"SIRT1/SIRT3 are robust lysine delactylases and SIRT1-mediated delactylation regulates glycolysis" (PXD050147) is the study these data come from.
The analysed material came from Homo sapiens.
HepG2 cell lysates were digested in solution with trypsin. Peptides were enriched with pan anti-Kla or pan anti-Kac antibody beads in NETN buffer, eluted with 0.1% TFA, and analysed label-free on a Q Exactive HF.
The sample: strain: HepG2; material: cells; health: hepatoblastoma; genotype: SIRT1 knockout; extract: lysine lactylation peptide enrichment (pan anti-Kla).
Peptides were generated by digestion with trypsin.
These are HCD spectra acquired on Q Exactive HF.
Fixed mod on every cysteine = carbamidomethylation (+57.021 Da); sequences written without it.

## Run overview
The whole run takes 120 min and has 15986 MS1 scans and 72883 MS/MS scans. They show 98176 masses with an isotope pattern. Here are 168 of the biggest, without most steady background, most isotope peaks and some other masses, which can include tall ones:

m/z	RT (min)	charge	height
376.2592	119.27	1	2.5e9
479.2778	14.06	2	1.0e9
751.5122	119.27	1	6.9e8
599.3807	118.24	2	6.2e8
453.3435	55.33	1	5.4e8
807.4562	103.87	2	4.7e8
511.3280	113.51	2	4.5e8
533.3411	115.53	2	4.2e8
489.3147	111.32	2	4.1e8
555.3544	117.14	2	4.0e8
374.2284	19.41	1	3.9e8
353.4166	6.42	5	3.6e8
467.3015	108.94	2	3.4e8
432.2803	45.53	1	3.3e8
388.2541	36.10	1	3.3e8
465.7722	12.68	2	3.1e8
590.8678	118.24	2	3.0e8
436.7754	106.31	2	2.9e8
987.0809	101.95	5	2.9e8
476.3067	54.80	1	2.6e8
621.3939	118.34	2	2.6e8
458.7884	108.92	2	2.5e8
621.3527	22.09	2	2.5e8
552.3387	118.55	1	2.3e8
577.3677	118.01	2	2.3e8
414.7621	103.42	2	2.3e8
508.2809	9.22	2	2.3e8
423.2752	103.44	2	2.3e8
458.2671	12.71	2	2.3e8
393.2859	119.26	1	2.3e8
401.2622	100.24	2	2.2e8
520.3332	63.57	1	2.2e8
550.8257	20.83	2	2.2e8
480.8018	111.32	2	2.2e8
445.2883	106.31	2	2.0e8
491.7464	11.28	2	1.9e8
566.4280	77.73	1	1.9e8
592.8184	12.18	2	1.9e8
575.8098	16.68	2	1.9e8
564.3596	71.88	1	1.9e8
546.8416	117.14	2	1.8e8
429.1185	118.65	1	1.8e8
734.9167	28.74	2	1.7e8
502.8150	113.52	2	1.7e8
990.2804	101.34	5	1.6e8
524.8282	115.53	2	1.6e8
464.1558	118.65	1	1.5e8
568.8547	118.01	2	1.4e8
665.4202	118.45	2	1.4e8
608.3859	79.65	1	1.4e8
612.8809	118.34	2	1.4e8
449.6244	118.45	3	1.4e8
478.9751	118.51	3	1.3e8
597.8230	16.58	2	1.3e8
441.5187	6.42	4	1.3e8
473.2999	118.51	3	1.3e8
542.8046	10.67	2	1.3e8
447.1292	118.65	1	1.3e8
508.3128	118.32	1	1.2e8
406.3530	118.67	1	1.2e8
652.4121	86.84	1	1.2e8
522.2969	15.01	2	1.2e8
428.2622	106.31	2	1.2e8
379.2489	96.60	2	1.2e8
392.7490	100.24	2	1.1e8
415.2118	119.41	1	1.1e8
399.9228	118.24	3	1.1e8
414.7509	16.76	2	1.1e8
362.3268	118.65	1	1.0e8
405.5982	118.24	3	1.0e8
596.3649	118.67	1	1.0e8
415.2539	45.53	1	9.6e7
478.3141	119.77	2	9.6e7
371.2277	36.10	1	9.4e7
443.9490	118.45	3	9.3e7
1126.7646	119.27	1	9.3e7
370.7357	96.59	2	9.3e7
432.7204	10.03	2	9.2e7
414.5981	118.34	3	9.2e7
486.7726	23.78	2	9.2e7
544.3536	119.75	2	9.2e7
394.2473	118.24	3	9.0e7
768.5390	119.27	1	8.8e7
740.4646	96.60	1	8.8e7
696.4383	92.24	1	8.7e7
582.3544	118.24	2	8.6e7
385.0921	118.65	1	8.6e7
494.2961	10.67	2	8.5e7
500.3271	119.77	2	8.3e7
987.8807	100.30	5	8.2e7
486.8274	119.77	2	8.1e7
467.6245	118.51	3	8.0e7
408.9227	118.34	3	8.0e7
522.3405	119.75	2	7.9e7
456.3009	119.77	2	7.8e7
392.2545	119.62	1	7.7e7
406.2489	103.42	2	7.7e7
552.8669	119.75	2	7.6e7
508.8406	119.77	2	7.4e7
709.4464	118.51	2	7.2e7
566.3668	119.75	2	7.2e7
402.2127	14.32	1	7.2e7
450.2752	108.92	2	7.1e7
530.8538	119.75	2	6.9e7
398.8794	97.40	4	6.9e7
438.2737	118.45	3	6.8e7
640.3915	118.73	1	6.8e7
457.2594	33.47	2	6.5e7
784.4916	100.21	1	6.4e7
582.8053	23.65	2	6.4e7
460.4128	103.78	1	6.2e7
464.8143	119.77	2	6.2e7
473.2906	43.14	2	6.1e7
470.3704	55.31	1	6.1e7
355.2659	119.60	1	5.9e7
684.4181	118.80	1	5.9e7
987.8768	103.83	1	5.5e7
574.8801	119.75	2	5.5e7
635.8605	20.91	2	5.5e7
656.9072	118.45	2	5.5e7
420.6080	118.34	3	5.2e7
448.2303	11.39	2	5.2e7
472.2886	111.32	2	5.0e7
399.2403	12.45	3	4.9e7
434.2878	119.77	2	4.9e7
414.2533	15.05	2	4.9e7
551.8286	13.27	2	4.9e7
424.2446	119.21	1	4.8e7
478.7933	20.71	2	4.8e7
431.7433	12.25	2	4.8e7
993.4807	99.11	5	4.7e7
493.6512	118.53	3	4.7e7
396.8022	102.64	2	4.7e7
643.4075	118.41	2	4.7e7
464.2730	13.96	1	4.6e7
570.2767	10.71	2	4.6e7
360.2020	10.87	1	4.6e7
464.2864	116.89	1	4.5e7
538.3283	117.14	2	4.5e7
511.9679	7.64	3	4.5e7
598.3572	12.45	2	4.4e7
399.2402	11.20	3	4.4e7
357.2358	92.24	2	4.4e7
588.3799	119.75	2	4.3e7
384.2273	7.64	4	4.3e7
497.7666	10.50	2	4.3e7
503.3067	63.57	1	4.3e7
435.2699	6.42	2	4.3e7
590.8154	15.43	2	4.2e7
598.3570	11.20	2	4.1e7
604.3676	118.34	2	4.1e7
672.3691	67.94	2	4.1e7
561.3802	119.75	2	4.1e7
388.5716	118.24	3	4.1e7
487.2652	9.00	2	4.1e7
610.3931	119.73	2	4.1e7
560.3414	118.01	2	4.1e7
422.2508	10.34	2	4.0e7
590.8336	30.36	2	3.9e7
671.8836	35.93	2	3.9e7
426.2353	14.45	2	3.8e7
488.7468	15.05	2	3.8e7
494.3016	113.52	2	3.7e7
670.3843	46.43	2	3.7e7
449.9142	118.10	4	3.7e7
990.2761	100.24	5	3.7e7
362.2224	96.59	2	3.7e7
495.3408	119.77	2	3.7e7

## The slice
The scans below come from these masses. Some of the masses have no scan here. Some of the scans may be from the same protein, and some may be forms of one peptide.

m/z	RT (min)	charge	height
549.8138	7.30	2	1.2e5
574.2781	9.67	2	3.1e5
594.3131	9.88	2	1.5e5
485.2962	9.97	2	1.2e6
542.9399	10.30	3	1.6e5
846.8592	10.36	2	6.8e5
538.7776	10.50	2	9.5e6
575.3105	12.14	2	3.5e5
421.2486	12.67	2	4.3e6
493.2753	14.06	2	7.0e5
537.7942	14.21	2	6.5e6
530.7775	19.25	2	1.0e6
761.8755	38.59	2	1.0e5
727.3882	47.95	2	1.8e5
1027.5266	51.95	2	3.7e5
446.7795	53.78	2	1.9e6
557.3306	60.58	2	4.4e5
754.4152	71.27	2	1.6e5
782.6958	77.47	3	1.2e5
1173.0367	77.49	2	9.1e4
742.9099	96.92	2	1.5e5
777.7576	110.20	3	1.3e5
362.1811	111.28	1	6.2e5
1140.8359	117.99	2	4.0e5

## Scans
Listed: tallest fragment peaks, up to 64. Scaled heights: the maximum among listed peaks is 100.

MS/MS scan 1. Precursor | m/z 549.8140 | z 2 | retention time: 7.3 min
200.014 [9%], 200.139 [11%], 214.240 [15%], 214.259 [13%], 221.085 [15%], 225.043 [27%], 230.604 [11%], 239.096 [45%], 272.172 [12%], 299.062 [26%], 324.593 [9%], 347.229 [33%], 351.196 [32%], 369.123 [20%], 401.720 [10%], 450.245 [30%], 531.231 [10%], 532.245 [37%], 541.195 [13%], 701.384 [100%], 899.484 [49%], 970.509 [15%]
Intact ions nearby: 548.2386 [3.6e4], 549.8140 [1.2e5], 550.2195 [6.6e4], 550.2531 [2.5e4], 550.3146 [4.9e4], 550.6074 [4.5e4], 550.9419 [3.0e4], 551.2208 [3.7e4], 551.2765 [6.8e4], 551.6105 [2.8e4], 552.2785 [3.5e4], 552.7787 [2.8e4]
Best candidate: KAPTPQEK[+72.0211]K - 70%; or KAPTPQEKK[+72.0211] - 20%
Too few site-determining ions to place the modification firmly.
Fragment ions (top candidate):
- 200.139: b2
- 347.229: y2
- 351.196: y5^2+
- 401.720: y6^2+
- 450.245: y7^2+
- 701.384: y5
- 899.484: y7

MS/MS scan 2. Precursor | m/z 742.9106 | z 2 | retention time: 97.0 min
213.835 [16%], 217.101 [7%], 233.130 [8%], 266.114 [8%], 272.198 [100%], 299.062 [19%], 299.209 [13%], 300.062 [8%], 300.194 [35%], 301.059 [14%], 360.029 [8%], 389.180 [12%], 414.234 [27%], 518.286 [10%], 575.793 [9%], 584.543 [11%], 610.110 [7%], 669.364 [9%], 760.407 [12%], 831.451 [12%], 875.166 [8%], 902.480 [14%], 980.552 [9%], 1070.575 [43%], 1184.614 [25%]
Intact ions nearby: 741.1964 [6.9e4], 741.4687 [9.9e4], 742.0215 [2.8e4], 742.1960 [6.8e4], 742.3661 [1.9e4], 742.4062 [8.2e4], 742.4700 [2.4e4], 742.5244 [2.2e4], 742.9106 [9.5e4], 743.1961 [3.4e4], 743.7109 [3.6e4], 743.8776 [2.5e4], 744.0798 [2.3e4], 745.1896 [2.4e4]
Best candidate: K[+72.0211]VNPAAALEELEK as its M+1 isotope - 90%
Fragment ions:
- 272.198: a2
- 300.194: b2
- 414.234: b3
- 518.286: y4
- 669.364: b12^2+
- 760.407: y6
- 831.451: y7
- 902.480: y8
- 1070.575: y10
- 1184.614: y11

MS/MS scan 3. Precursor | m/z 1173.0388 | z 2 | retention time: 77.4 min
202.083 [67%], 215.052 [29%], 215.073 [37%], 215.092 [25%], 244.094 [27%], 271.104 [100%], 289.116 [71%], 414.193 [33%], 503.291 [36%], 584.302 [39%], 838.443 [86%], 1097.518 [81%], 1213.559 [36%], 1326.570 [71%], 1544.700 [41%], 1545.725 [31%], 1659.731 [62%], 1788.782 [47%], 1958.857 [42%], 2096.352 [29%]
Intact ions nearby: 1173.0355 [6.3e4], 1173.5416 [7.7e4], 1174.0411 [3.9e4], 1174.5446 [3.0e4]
Best candidate: SNSVGIQDAFNDGSDSTFQK[+72.0211]R - 40%
Fragment ions:
- 202.083: b2
- 244.094: internal QD
- 271.104: b3-H2O
- 289.116: b3
- 503.291: y3
- 838.443: y6
- 1097.518: y9
- 1326.570: y11
- 1544.700: y13
- 1659.731: y14

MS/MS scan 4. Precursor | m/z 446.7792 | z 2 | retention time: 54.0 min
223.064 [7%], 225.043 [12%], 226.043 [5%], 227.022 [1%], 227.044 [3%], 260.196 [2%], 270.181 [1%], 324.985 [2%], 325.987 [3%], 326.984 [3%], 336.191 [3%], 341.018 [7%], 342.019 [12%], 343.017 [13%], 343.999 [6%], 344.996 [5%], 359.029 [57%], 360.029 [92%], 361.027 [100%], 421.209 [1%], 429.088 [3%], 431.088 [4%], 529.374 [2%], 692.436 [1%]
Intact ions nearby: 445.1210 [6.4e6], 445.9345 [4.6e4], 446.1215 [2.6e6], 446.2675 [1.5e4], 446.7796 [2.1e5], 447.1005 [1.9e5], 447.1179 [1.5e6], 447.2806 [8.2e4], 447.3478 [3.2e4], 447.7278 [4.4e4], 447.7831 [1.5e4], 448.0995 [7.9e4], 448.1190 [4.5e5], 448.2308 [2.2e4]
Best candidate: K[+72.0211]YGIVLK - 40%
Fragment ions:
- 260.196: y2
- 336.191: a2
- 421.209: b3
- 529.374: y5
- 692.436: y6

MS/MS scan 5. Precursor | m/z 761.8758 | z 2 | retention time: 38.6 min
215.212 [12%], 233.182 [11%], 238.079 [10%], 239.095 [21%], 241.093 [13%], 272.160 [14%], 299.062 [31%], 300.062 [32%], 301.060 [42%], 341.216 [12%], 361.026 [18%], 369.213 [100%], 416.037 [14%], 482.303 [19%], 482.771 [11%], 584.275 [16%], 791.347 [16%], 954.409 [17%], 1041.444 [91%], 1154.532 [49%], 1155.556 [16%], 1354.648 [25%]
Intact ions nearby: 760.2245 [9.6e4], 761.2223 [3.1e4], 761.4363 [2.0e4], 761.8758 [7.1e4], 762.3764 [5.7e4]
Best candidate: PAK[+72.0211]LSYTEAEGER - 40%
Fragment ions:
- 272.160: internal AK[+72.0211]
- 341.216: a3
- 369.213: b3
- 482.303: b4
- 791.347: y7
- 954.409: y8
- 1041.444: y9
- 1154.532: y10
- 1354.648: y11

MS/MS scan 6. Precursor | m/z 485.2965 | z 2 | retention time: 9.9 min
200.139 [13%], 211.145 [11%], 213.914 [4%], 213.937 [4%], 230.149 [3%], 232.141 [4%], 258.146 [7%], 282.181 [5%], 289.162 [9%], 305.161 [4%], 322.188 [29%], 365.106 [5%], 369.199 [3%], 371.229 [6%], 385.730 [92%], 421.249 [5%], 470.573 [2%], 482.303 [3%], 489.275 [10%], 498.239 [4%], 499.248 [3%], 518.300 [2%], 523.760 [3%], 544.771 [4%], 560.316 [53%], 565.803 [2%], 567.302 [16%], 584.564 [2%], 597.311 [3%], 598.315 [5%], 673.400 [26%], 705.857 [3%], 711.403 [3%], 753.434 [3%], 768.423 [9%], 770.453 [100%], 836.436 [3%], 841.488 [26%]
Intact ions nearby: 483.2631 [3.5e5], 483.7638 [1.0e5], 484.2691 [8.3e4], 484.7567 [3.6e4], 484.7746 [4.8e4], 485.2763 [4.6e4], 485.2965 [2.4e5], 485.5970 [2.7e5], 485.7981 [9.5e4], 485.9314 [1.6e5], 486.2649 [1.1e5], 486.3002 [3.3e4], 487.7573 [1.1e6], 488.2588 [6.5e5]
Best candidate: KAPLAK[+72.0211]GGR - 75%
Fragment ions:
- 200.139: b2
- 211.145: internal PL
- 230.149: internal K[+72.0211]G-CO
- 232.141: y2
- 258.146: internal K[+72.0211]G
- 282.181: internal APL
- 289.162: y3
- 385.730: y7^2+
- 421.249: y8^2+
- 489.275: y4
- 560.316: y5
- 673.400: y6
- 753.434: y7-NH3
- 770.453: y7
- 841.488: y8

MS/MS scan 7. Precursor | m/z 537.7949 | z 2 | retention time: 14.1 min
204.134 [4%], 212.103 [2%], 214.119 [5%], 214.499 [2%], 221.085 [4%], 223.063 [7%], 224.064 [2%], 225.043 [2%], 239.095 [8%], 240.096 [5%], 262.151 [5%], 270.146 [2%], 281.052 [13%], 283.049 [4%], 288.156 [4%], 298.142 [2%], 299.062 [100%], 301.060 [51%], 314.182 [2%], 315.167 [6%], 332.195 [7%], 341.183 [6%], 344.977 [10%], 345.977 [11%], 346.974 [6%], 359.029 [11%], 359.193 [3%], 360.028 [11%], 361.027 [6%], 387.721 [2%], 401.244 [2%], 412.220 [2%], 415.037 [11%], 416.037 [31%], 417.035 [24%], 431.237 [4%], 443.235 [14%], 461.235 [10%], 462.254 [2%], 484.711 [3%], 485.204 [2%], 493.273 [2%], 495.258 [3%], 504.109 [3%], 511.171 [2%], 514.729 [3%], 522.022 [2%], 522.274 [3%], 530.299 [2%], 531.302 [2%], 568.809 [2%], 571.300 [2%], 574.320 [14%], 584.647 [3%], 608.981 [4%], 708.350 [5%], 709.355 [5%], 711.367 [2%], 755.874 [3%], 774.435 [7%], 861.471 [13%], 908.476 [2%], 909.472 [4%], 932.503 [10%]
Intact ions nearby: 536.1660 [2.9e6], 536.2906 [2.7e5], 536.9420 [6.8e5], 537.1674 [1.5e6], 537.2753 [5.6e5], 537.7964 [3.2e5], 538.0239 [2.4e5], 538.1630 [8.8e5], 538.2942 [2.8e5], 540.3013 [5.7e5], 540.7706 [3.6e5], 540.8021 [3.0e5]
Best candidate: AAASK[+72.0211]LEQGK - 75%
Fragment ions:
- 204.134: y2
- 214.119: b3
- 314.182: y3-H2O
- 315.167: y3-NH3
- 332.195: y3
- 387.721: y6^2+
- 431.237: y7^2+
- 461.235: y4
- 493.273: y9-H2O^2+
- 574.320: y5
- 774.435: y6
- 861.471: y7
- 932.503: y8

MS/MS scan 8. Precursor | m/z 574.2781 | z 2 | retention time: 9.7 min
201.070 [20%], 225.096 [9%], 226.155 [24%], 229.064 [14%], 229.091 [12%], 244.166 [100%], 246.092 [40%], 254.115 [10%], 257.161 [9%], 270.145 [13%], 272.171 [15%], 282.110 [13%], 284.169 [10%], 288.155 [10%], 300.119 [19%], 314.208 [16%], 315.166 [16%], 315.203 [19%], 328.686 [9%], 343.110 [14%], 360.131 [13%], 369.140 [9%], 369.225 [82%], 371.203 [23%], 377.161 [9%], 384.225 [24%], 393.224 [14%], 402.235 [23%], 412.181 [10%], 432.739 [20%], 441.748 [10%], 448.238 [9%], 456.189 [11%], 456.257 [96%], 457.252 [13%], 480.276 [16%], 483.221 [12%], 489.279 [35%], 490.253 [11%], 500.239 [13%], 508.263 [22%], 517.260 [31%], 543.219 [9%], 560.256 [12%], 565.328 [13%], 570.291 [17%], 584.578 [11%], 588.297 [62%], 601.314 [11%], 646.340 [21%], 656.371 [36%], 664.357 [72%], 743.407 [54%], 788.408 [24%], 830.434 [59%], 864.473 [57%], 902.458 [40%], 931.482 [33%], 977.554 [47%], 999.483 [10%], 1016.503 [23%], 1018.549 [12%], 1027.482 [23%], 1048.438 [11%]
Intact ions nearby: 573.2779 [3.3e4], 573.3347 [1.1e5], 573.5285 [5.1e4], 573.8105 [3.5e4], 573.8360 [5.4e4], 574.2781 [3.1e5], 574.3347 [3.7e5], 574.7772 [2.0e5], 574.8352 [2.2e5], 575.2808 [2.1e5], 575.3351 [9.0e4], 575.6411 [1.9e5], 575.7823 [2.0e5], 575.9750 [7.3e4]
Best candidate: MNNK[+72.0211]ADGTPK - 90%
Fragment ions:
- 226.155: y2-H2O
- 229.064: b2-NH3
- 244.166: y2
- 246.092: b2
- 343.110: b3-NH3
- 360.131: b3
- 384.225: y4-H2O
- 402.235: y4
- 500.239: y5-NH3
- 517.260: y5
- 543.219: b4-NH3
- 560.256: b4
- 570.291: y6-H2O
- 588.297: y6
- 788.408: y7
- 902.458: y8
- 999.483: y9-NH3
- 1016.503: y9

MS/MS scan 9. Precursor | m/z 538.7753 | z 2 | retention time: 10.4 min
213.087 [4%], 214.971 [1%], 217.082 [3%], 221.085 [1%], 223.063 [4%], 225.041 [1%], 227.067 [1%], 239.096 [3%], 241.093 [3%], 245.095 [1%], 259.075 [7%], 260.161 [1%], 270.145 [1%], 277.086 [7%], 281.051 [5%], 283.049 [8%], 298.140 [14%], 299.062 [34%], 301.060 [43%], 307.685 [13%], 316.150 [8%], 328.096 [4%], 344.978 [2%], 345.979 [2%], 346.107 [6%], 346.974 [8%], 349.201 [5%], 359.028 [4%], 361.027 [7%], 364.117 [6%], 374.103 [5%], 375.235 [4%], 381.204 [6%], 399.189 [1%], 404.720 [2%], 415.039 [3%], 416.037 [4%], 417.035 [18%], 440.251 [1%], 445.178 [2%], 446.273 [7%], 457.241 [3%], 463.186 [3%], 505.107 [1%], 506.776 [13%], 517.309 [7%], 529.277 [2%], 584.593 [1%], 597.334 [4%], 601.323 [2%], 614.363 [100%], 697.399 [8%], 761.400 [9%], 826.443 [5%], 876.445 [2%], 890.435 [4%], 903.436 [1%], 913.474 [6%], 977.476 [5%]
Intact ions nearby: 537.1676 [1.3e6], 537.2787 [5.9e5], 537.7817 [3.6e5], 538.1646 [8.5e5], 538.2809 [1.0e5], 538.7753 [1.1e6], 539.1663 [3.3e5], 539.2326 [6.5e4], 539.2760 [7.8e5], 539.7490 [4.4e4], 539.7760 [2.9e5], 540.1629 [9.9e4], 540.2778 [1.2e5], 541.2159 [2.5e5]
Best candidate: VSEM[+15.9949]PAAK[+72.0211]R - 75%
Fragment ions:
- 217.082: internal SE
- 245.095: internal M[+15.9949]P
- 259.075: internal EM[+15.9949]-H2O
- 277.086: internal EM[+15.9949]
- 298.140: b3-H2O
- 307.685: y5^2+
- 316.150: b3
- 346.107: internal SEM[+15.9949]-H2O
- 349.201: y6-CH4SO^2+
- 364.117: internal SEM[+15.9949]
- 375.235: y2
- 381.204: y6^2+
- 399.189: b4-CH4SO
- 440.251: internal PAAK[+72.0211]
- 445.178: b4-H2O
- 446.273: y3
- 463.186: b4
- 506.776: prec-CH4SO^2+
- 517.309: y4
- 597.334: y5-NH3
- 614.363: y5
- 697.399: y6-CH4SO
- 761.400: y6
- 826.443: y7-CH4SO
- 890.435: y7
- 913.474: y8-CH4SO
- 977.476: y8

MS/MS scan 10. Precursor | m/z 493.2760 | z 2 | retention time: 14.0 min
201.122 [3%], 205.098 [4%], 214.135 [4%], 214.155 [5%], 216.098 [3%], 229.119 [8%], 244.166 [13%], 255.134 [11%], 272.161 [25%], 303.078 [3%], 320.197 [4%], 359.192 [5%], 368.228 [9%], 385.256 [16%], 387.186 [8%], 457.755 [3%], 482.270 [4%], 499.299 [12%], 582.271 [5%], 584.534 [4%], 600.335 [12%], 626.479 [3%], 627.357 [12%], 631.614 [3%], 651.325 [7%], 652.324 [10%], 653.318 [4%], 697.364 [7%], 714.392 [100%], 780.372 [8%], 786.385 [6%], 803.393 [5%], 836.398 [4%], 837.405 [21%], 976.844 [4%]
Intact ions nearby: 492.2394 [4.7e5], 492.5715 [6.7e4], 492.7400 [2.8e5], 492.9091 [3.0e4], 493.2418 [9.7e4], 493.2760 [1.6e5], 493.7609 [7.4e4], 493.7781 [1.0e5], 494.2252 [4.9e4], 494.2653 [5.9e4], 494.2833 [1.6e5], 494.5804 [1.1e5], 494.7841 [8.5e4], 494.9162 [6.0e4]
Best candidate: AK[+72.0211]SQNPLR - 75%
Fragment ions:
- 216.098: internal SQ
- 244.166: a2
- 255.134: b2-NH3
- 272.161: b2
- 359.192: b3
- 368.228: y3-NH3
- 385.256: y3
- 457.755: y7^2+
- 482.270: y4-NH3
- 499.299: y4
- 627.357: y5
- 697.364: y6-NH3
- 714.392: y6

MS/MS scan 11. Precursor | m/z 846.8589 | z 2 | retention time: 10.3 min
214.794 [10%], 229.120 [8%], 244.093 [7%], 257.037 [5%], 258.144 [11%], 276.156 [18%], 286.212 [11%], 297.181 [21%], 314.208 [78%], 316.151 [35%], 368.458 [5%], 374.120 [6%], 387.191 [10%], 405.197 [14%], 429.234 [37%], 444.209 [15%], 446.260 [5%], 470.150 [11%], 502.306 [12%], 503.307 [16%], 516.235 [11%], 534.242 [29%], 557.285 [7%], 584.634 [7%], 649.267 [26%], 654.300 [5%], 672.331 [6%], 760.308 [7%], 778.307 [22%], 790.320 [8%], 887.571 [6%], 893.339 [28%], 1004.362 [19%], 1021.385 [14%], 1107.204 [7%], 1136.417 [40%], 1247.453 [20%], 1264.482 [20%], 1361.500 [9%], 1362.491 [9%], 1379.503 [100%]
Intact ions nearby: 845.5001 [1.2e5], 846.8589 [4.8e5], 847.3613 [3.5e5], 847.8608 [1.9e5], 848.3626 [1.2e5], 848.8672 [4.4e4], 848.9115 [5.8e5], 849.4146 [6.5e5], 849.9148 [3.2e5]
Best candidate: LK[+72.0211]DQDQDEDEEEK - 75%
Fragment ions:
- 244.093: internal DQ
- 258.144: y2-H2O
- 276.156: y2
- 286.212: a2
- 297.181: b2-NH3
- 314.208: b2
- 316.151: internal K[+72.0211]D
- 374.120: internal EDE
- 387.191: y3-H2O
- 405.197: y3
- 429.234: b3
- 444.209: internal K[+72.0211]DQ
- 516.235: y4-H2O
- 534.242: y4
- 557.285: b4
- 649.267: y5
- 654.300: b5-H2O
- 672.331: b5
- 760.308: y6-H2O
- 778.307: y6
- 790.320: y12^2+
- 893.339: y7
- 1004.362: y8-NH3
- 1021.385: y8
- 1136.417: y9
- 1247.453: y10-NH3
- 1264.482: y10
- 1361.500: y11-H2O
- 1362.491: y11-NH3
- 1379.503: y11

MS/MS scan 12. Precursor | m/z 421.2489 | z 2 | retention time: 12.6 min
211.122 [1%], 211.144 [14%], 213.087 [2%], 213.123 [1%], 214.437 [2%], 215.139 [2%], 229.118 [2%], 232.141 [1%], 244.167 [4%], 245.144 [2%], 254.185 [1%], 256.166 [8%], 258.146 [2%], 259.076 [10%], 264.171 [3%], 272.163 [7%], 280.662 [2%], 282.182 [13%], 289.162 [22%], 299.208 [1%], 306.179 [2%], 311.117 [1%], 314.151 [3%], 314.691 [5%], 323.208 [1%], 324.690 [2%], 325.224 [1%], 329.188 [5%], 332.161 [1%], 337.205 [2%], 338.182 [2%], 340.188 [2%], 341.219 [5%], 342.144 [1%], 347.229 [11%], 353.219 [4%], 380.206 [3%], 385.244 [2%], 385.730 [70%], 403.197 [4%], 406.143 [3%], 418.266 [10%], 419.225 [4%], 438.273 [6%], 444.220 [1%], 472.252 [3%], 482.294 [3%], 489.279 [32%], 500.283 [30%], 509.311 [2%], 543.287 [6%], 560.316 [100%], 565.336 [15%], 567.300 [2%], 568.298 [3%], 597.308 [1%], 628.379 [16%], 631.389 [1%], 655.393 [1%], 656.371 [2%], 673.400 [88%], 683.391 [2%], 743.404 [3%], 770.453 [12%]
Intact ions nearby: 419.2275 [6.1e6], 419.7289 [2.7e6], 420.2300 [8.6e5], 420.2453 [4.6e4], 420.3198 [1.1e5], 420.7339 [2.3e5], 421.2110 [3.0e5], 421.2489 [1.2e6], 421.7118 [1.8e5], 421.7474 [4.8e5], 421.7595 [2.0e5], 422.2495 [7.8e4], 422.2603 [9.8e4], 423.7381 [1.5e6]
Best candidate: APLAK[+72.0211]GGR - 75%
Fragment ions:
- 211.144: internal PL
- 232.141: y2
- 244.167: internal AK[+72.0211]-CO
- 245.144: y4^2+
- 254.185: a3
- 258.146: internal K[+72.0211]G
- 264.171: b3-H2O
- 272.163: internal AK[+72.0211]
- 280.662: y5^2+
- 282.182: b3
- 289.162: y3
- 325.224: a4
- 337.205: y6^2+
- 353.219: b4
- 385.244: internal LAK[+72.0211]
- 385.730: y7^2+
- 472.252: y4-NH3
- 482.294: internal PLAK[+72.0211]
- 489.279: y4
- 543.287: y5-NH3
- 560.316: y5
- 656.371: y6-NH3
- 673.400: y6
- 770.453: y7

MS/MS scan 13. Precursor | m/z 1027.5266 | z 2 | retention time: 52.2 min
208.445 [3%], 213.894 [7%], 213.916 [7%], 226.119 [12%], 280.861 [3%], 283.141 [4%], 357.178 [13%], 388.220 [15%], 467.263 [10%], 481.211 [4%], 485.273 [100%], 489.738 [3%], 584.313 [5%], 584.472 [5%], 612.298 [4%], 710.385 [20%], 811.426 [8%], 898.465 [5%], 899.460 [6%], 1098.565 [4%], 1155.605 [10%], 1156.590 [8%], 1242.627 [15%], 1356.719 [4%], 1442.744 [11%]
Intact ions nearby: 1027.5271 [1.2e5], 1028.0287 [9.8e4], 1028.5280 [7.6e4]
Best candidate: LDTGPQSLSGK[+72.0211]STPQPPSGK - 40%
Fragment ions:
- 226.119: internal PQ
- 283.141: internal GPQ
- 388.220: y4
- 467.263: y5-H2O
- 485.273: y5
- 612.298: b6
- 710.385: y7
- 811.426: y8
- 898.465: y9
- 899.460: b9
- 1098.565: y10
- 1155.605: y11
- 1156.590: b11
- 1242.627: y12
- 1442.744: y14

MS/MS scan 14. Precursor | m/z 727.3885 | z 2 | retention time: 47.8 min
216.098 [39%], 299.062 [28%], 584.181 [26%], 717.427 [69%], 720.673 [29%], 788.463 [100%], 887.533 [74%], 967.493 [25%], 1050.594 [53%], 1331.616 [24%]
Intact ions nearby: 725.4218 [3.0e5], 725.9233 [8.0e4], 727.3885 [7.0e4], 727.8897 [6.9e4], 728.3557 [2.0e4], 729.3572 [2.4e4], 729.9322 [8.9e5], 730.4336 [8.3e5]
Best candidate: TSSQYVASAIAK[+72.0211]R - 35%
Fragment ions:
- 216.098: internal SQ
- 717.427: y6
- 788.463: y7
- 887.533: y8
- 1050.594: y9

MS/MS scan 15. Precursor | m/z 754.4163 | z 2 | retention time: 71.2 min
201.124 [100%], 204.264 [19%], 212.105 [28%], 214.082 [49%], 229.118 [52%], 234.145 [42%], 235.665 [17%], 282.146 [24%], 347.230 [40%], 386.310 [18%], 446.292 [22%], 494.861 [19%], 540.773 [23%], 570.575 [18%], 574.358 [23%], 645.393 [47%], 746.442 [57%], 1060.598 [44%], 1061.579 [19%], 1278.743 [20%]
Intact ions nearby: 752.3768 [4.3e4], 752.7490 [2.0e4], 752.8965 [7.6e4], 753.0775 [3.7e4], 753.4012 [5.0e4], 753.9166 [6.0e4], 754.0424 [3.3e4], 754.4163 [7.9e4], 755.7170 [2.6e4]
Best candidate: EVAFNK[+72.0211]TAQVLSK as its M+1 isotope - 90%
Fragment ions:
- 201.124: a2
- 229.118: b2
- 234.145: y2
- 282.146: b3-H2O
- 347.230: y3
- 446.292: y4
- 574.358: y5
- 645.393: y6
- 746.442: y7
- 1060.598: y9

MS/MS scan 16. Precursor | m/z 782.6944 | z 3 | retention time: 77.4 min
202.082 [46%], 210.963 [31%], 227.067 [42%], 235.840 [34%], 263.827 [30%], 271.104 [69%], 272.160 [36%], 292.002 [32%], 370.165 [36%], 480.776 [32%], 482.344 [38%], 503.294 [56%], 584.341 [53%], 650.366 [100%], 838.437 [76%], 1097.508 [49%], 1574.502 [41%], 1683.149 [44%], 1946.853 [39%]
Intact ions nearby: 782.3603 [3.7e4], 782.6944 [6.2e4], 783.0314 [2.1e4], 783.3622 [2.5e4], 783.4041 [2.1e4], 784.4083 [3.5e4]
Best candidate: SNSVGIQDAFNDGSDSTFQK[+72.0211]R as its M+1 isotope - 40%
Fragment ions:
- 202.082: b2
- 271.104: b3-H2O
- 370.165: b4-H2O
- 503.294: y3
- 650.366: y4
- 838.437: y6
- 1097.508: y9

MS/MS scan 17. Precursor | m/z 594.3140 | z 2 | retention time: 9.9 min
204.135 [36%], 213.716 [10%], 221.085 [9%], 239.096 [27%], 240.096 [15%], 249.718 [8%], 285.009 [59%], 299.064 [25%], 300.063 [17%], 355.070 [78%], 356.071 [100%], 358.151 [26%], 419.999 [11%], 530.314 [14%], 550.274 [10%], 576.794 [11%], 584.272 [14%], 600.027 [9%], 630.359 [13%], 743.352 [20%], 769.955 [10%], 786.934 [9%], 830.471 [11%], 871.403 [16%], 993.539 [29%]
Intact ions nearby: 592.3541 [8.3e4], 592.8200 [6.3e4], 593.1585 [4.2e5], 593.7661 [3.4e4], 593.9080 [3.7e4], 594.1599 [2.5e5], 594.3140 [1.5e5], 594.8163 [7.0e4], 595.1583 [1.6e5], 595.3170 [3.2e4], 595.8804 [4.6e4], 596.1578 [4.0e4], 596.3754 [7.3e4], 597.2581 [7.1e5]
Best candidate: GHYK[+72.0211]GQQIGK - 75%
Fragment ions:
- 204.135: y2
- 358.151: b3
- 630.359: y6
- 743.352: b6
- 830.471: y7
- 871.403: b7
- 993.539: y8

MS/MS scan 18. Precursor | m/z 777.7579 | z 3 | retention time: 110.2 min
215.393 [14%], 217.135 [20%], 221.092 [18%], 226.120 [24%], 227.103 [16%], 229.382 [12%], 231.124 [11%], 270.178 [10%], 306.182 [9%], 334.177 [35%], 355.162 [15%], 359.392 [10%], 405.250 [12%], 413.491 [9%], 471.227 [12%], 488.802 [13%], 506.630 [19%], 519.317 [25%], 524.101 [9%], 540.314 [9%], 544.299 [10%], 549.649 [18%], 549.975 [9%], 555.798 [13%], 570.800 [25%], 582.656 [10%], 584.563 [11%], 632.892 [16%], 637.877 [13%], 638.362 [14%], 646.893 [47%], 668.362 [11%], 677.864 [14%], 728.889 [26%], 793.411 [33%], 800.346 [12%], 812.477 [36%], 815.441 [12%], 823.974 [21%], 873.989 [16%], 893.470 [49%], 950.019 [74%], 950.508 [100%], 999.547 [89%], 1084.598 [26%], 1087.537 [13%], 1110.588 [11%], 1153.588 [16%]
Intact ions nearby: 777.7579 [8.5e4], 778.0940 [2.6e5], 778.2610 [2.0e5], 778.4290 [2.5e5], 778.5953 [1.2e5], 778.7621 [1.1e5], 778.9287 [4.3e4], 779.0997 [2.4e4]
Best candidate: YGIVLK[+72.0211]EFRPEDQPWLLR - 75%
Fragment ions:
- 221.092: b2
- 226.120: internal QP
- 227.103: internal PE
- 306.182: a3
- 334.177: b3
- 638.362: b10^2+
- 728.889: y11^2+
- 793.411: y12^2+
- 812.477: y6
- 893.470: y13^2+
- 950.019: y14^2+
- 999.547: y15^2+
- 1084.598: y17^2+

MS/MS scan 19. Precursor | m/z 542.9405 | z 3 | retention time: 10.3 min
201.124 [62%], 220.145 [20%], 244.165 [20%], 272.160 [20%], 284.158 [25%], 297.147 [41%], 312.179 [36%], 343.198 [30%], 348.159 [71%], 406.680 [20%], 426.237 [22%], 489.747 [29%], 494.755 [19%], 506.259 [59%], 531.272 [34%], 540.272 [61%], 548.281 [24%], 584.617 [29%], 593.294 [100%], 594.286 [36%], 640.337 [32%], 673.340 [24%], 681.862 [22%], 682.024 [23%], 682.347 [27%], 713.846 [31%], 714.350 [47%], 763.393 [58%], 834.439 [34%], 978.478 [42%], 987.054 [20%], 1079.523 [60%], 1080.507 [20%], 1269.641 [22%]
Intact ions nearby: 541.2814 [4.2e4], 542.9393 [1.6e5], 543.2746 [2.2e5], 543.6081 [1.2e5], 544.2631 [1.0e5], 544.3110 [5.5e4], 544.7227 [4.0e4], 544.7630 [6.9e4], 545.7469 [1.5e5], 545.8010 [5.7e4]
Best candidate: TVM[+15.9949]K[+72.0211]TGSAGLSGHHR - 90%
Fragment ions:
- 201.124: b2
- 284.158: b3-CH4SO
- 297.147: y5^2+
- 312.179: y2
- 348.159: b3
- 489.747: y10^2+
- 506.259: y4
- 531.272: y11-H2O^2+
- 540.272: y11^2+
- 548.281: b4
- 593.294: y5
- 640.337: y12^2+
- 713.846: y13^2+
- 714.350: y13^2+ isotope
- 763.393: y7
- 834.439: y8
- 978.478: y10
- 1079.523: y11

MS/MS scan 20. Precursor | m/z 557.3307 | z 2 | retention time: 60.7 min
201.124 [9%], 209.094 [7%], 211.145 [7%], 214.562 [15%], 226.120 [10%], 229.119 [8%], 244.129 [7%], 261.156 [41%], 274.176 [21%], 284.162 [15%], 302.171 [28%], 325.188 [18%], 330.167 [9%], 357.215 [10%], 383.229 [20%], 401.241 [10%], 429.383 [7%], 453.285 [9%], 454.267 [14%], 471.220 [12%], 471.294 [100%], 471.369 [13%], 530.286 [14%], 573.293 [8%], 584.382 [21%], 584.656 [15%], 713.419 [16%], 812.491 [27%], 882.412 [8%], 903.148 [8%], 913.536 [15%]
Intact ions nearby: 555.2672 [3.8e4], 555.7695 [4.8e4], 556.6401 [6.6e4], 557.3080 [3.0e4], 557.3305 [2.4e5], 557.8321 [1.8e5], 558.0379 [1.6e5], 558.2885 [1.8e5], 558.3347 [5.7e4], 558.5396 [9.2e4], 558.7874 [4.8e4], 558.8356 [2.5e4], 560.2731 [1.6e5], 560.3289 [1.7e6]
Best candidate: K[+72.0211]TVELPLNK - 75%
Fragment ions:
- 201.124: internal TV
- 211.145: internal LP
- 229.119: internal VE
- 244.129: y2-NH3
- 261.156: y2
- 274.176: a2
- 284.162: b2-H2O
- 302.171: b2
- 325.188: internal PLN
- 330.167: internal TVE
- 357.215: y6^2+
- 383.229: b3-H2O
- 401.241: b3
- 453.285: y4-H2O
- 454.267: y4-NH3
- 471.294: y4
- 530.286: b4
- 584.382: y5
- 713.419: y6
- 812.491: y7
- 913.536: y8

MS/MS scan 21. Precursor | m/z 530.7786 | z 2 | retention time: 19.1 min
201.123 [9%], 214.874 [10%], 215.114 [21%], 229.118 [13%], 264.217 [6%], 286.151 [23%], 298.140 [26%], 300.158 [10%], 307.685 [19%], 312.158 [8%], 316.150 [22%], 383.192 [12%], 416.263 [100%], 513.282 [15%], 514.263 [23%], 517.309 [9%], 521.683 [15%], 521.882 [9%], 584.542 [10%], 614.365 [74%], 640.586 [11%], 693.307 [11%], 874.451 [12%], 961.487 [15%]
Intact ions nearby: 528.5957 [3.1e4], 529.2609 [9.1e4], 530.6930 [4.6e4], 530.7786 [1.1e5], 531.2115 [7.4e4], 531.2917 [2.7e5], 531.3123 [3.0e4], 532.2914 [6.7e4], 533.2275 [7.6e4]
Best candidate: VSEMPAAK[+72.0211]R - 90%
Fragment ions:
- 298.140: b3-H2O
- 307.685: y5^2+
- 316.150: b3
- 517.309: y4
- 614.365: y5
- 874.451: y7
- 961.487: y8

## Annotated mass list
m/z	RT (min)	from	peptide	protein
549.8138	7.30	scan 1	KAPTPQEK[+72.0211]K (site uncertain)	GTF2F1
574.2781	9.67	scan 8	MNNK[+72.0211]ADGTPK	ARID1A
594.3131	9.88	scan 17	GHYK[+72.0211]GQQIGK (uncertain)	RPL26 (or a close relative), if the peptide is right
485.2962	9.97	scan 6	KAPLAK[+72.0211]GGR (uncertain)	GTF2F1, if the peptide is right
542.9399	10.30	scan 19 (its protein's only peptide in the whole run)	TVM[+15.9949]K[+72.0211]TGSAGLSGHHR	SPAST (rests on one peptide)
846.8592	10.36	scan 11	LK[+72.0211]DQDQDEDEEEK (uncertain)	GTF2F1, if the peptide is right
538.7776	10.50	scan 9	VSEM[+15.9949]PAAK[+72.0211]R (uncertain)	GTF2F1, if the peptide is right
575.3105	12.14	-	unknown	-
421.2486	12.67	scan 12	APLAK[+72.0211]GGR (uncertain)	GTF2F1, if the peptide is right
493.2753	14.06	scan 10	AK[+72.0211]SQNPLR (uncertain)	DDX56, if the peptide is right
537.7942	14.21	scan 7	AAASK[+72.0211]LEQGK (uncertain)	GTF2F1, if the peptide is right
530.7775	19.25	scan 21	VSEMPAAK[+72.0211]R	GTF2F1
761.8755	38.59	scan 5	PAK[+72.0211]LSYTEAEGER (only a guess)	COBL, if the peptide is right
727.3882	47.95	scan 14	TSSQYVASAIAK[+72.0211]R (only a guess)	COBL, if the peptide is right
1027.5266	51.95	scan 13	LDTGPQSLSGK[+72.0211]STPQPPSGK (only a guess)	GTF2F1, if the peptide is right
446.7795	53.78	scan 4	K[+72.0211]YGIVLK (only a guess)	GTF2F1, if the peptide is right
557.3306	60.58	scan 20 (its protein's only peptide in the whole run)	K[+72.0211]TVELPLNK (uncertain)	UTP14A, if the peptide is right (rests on one peptide)
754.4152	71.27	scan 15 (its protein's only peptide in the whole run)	EVAFNK[+72.0211]TAQVLSK as its M+1 isotope	UTP14A (rests on one peptide)
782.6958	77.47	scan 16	SNSVGIQDAFNDGSDSTFQK[+72.0211]R as its M+1 isotope (only a guess)	ARID1A, if the peptide is right
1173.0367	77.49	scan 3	SNSVGIQDAFNDGSDSTFQK[+72.0211]R (only a guess)	ARID1A, if the peptide is right
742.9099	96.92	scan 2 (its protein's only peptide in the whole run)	K[+72.0211]VNPAAALEELEK as its M+1 isotope	UTP14A (rests on one peptide)
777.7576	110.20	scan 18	YGIVLK[+72.0211]EFRPEDQPWLLR (uncertain)	GTF2F1, if the peptide is right
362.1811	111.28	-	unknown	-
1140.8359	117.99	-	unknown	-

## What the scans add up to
- Scans 1 and 21: 2 peptides of General transcription factor IIF subunit 1 (GTF2F1, P35269). These scans cover residues 328-336 and 414-422 of its 517 residues. Scans 4, 6, 7, 9, 11, 12, 13 and 18 may belong here too.
- Scans 2 and 15: 2 peptides of U3 small nucleolar RNA-associated protein 14 homolog A (UTP14A, Q9BVJ6). These scans cover residues 131-143 and 273-285 of its 771 residues. Scan 20 may belong here too.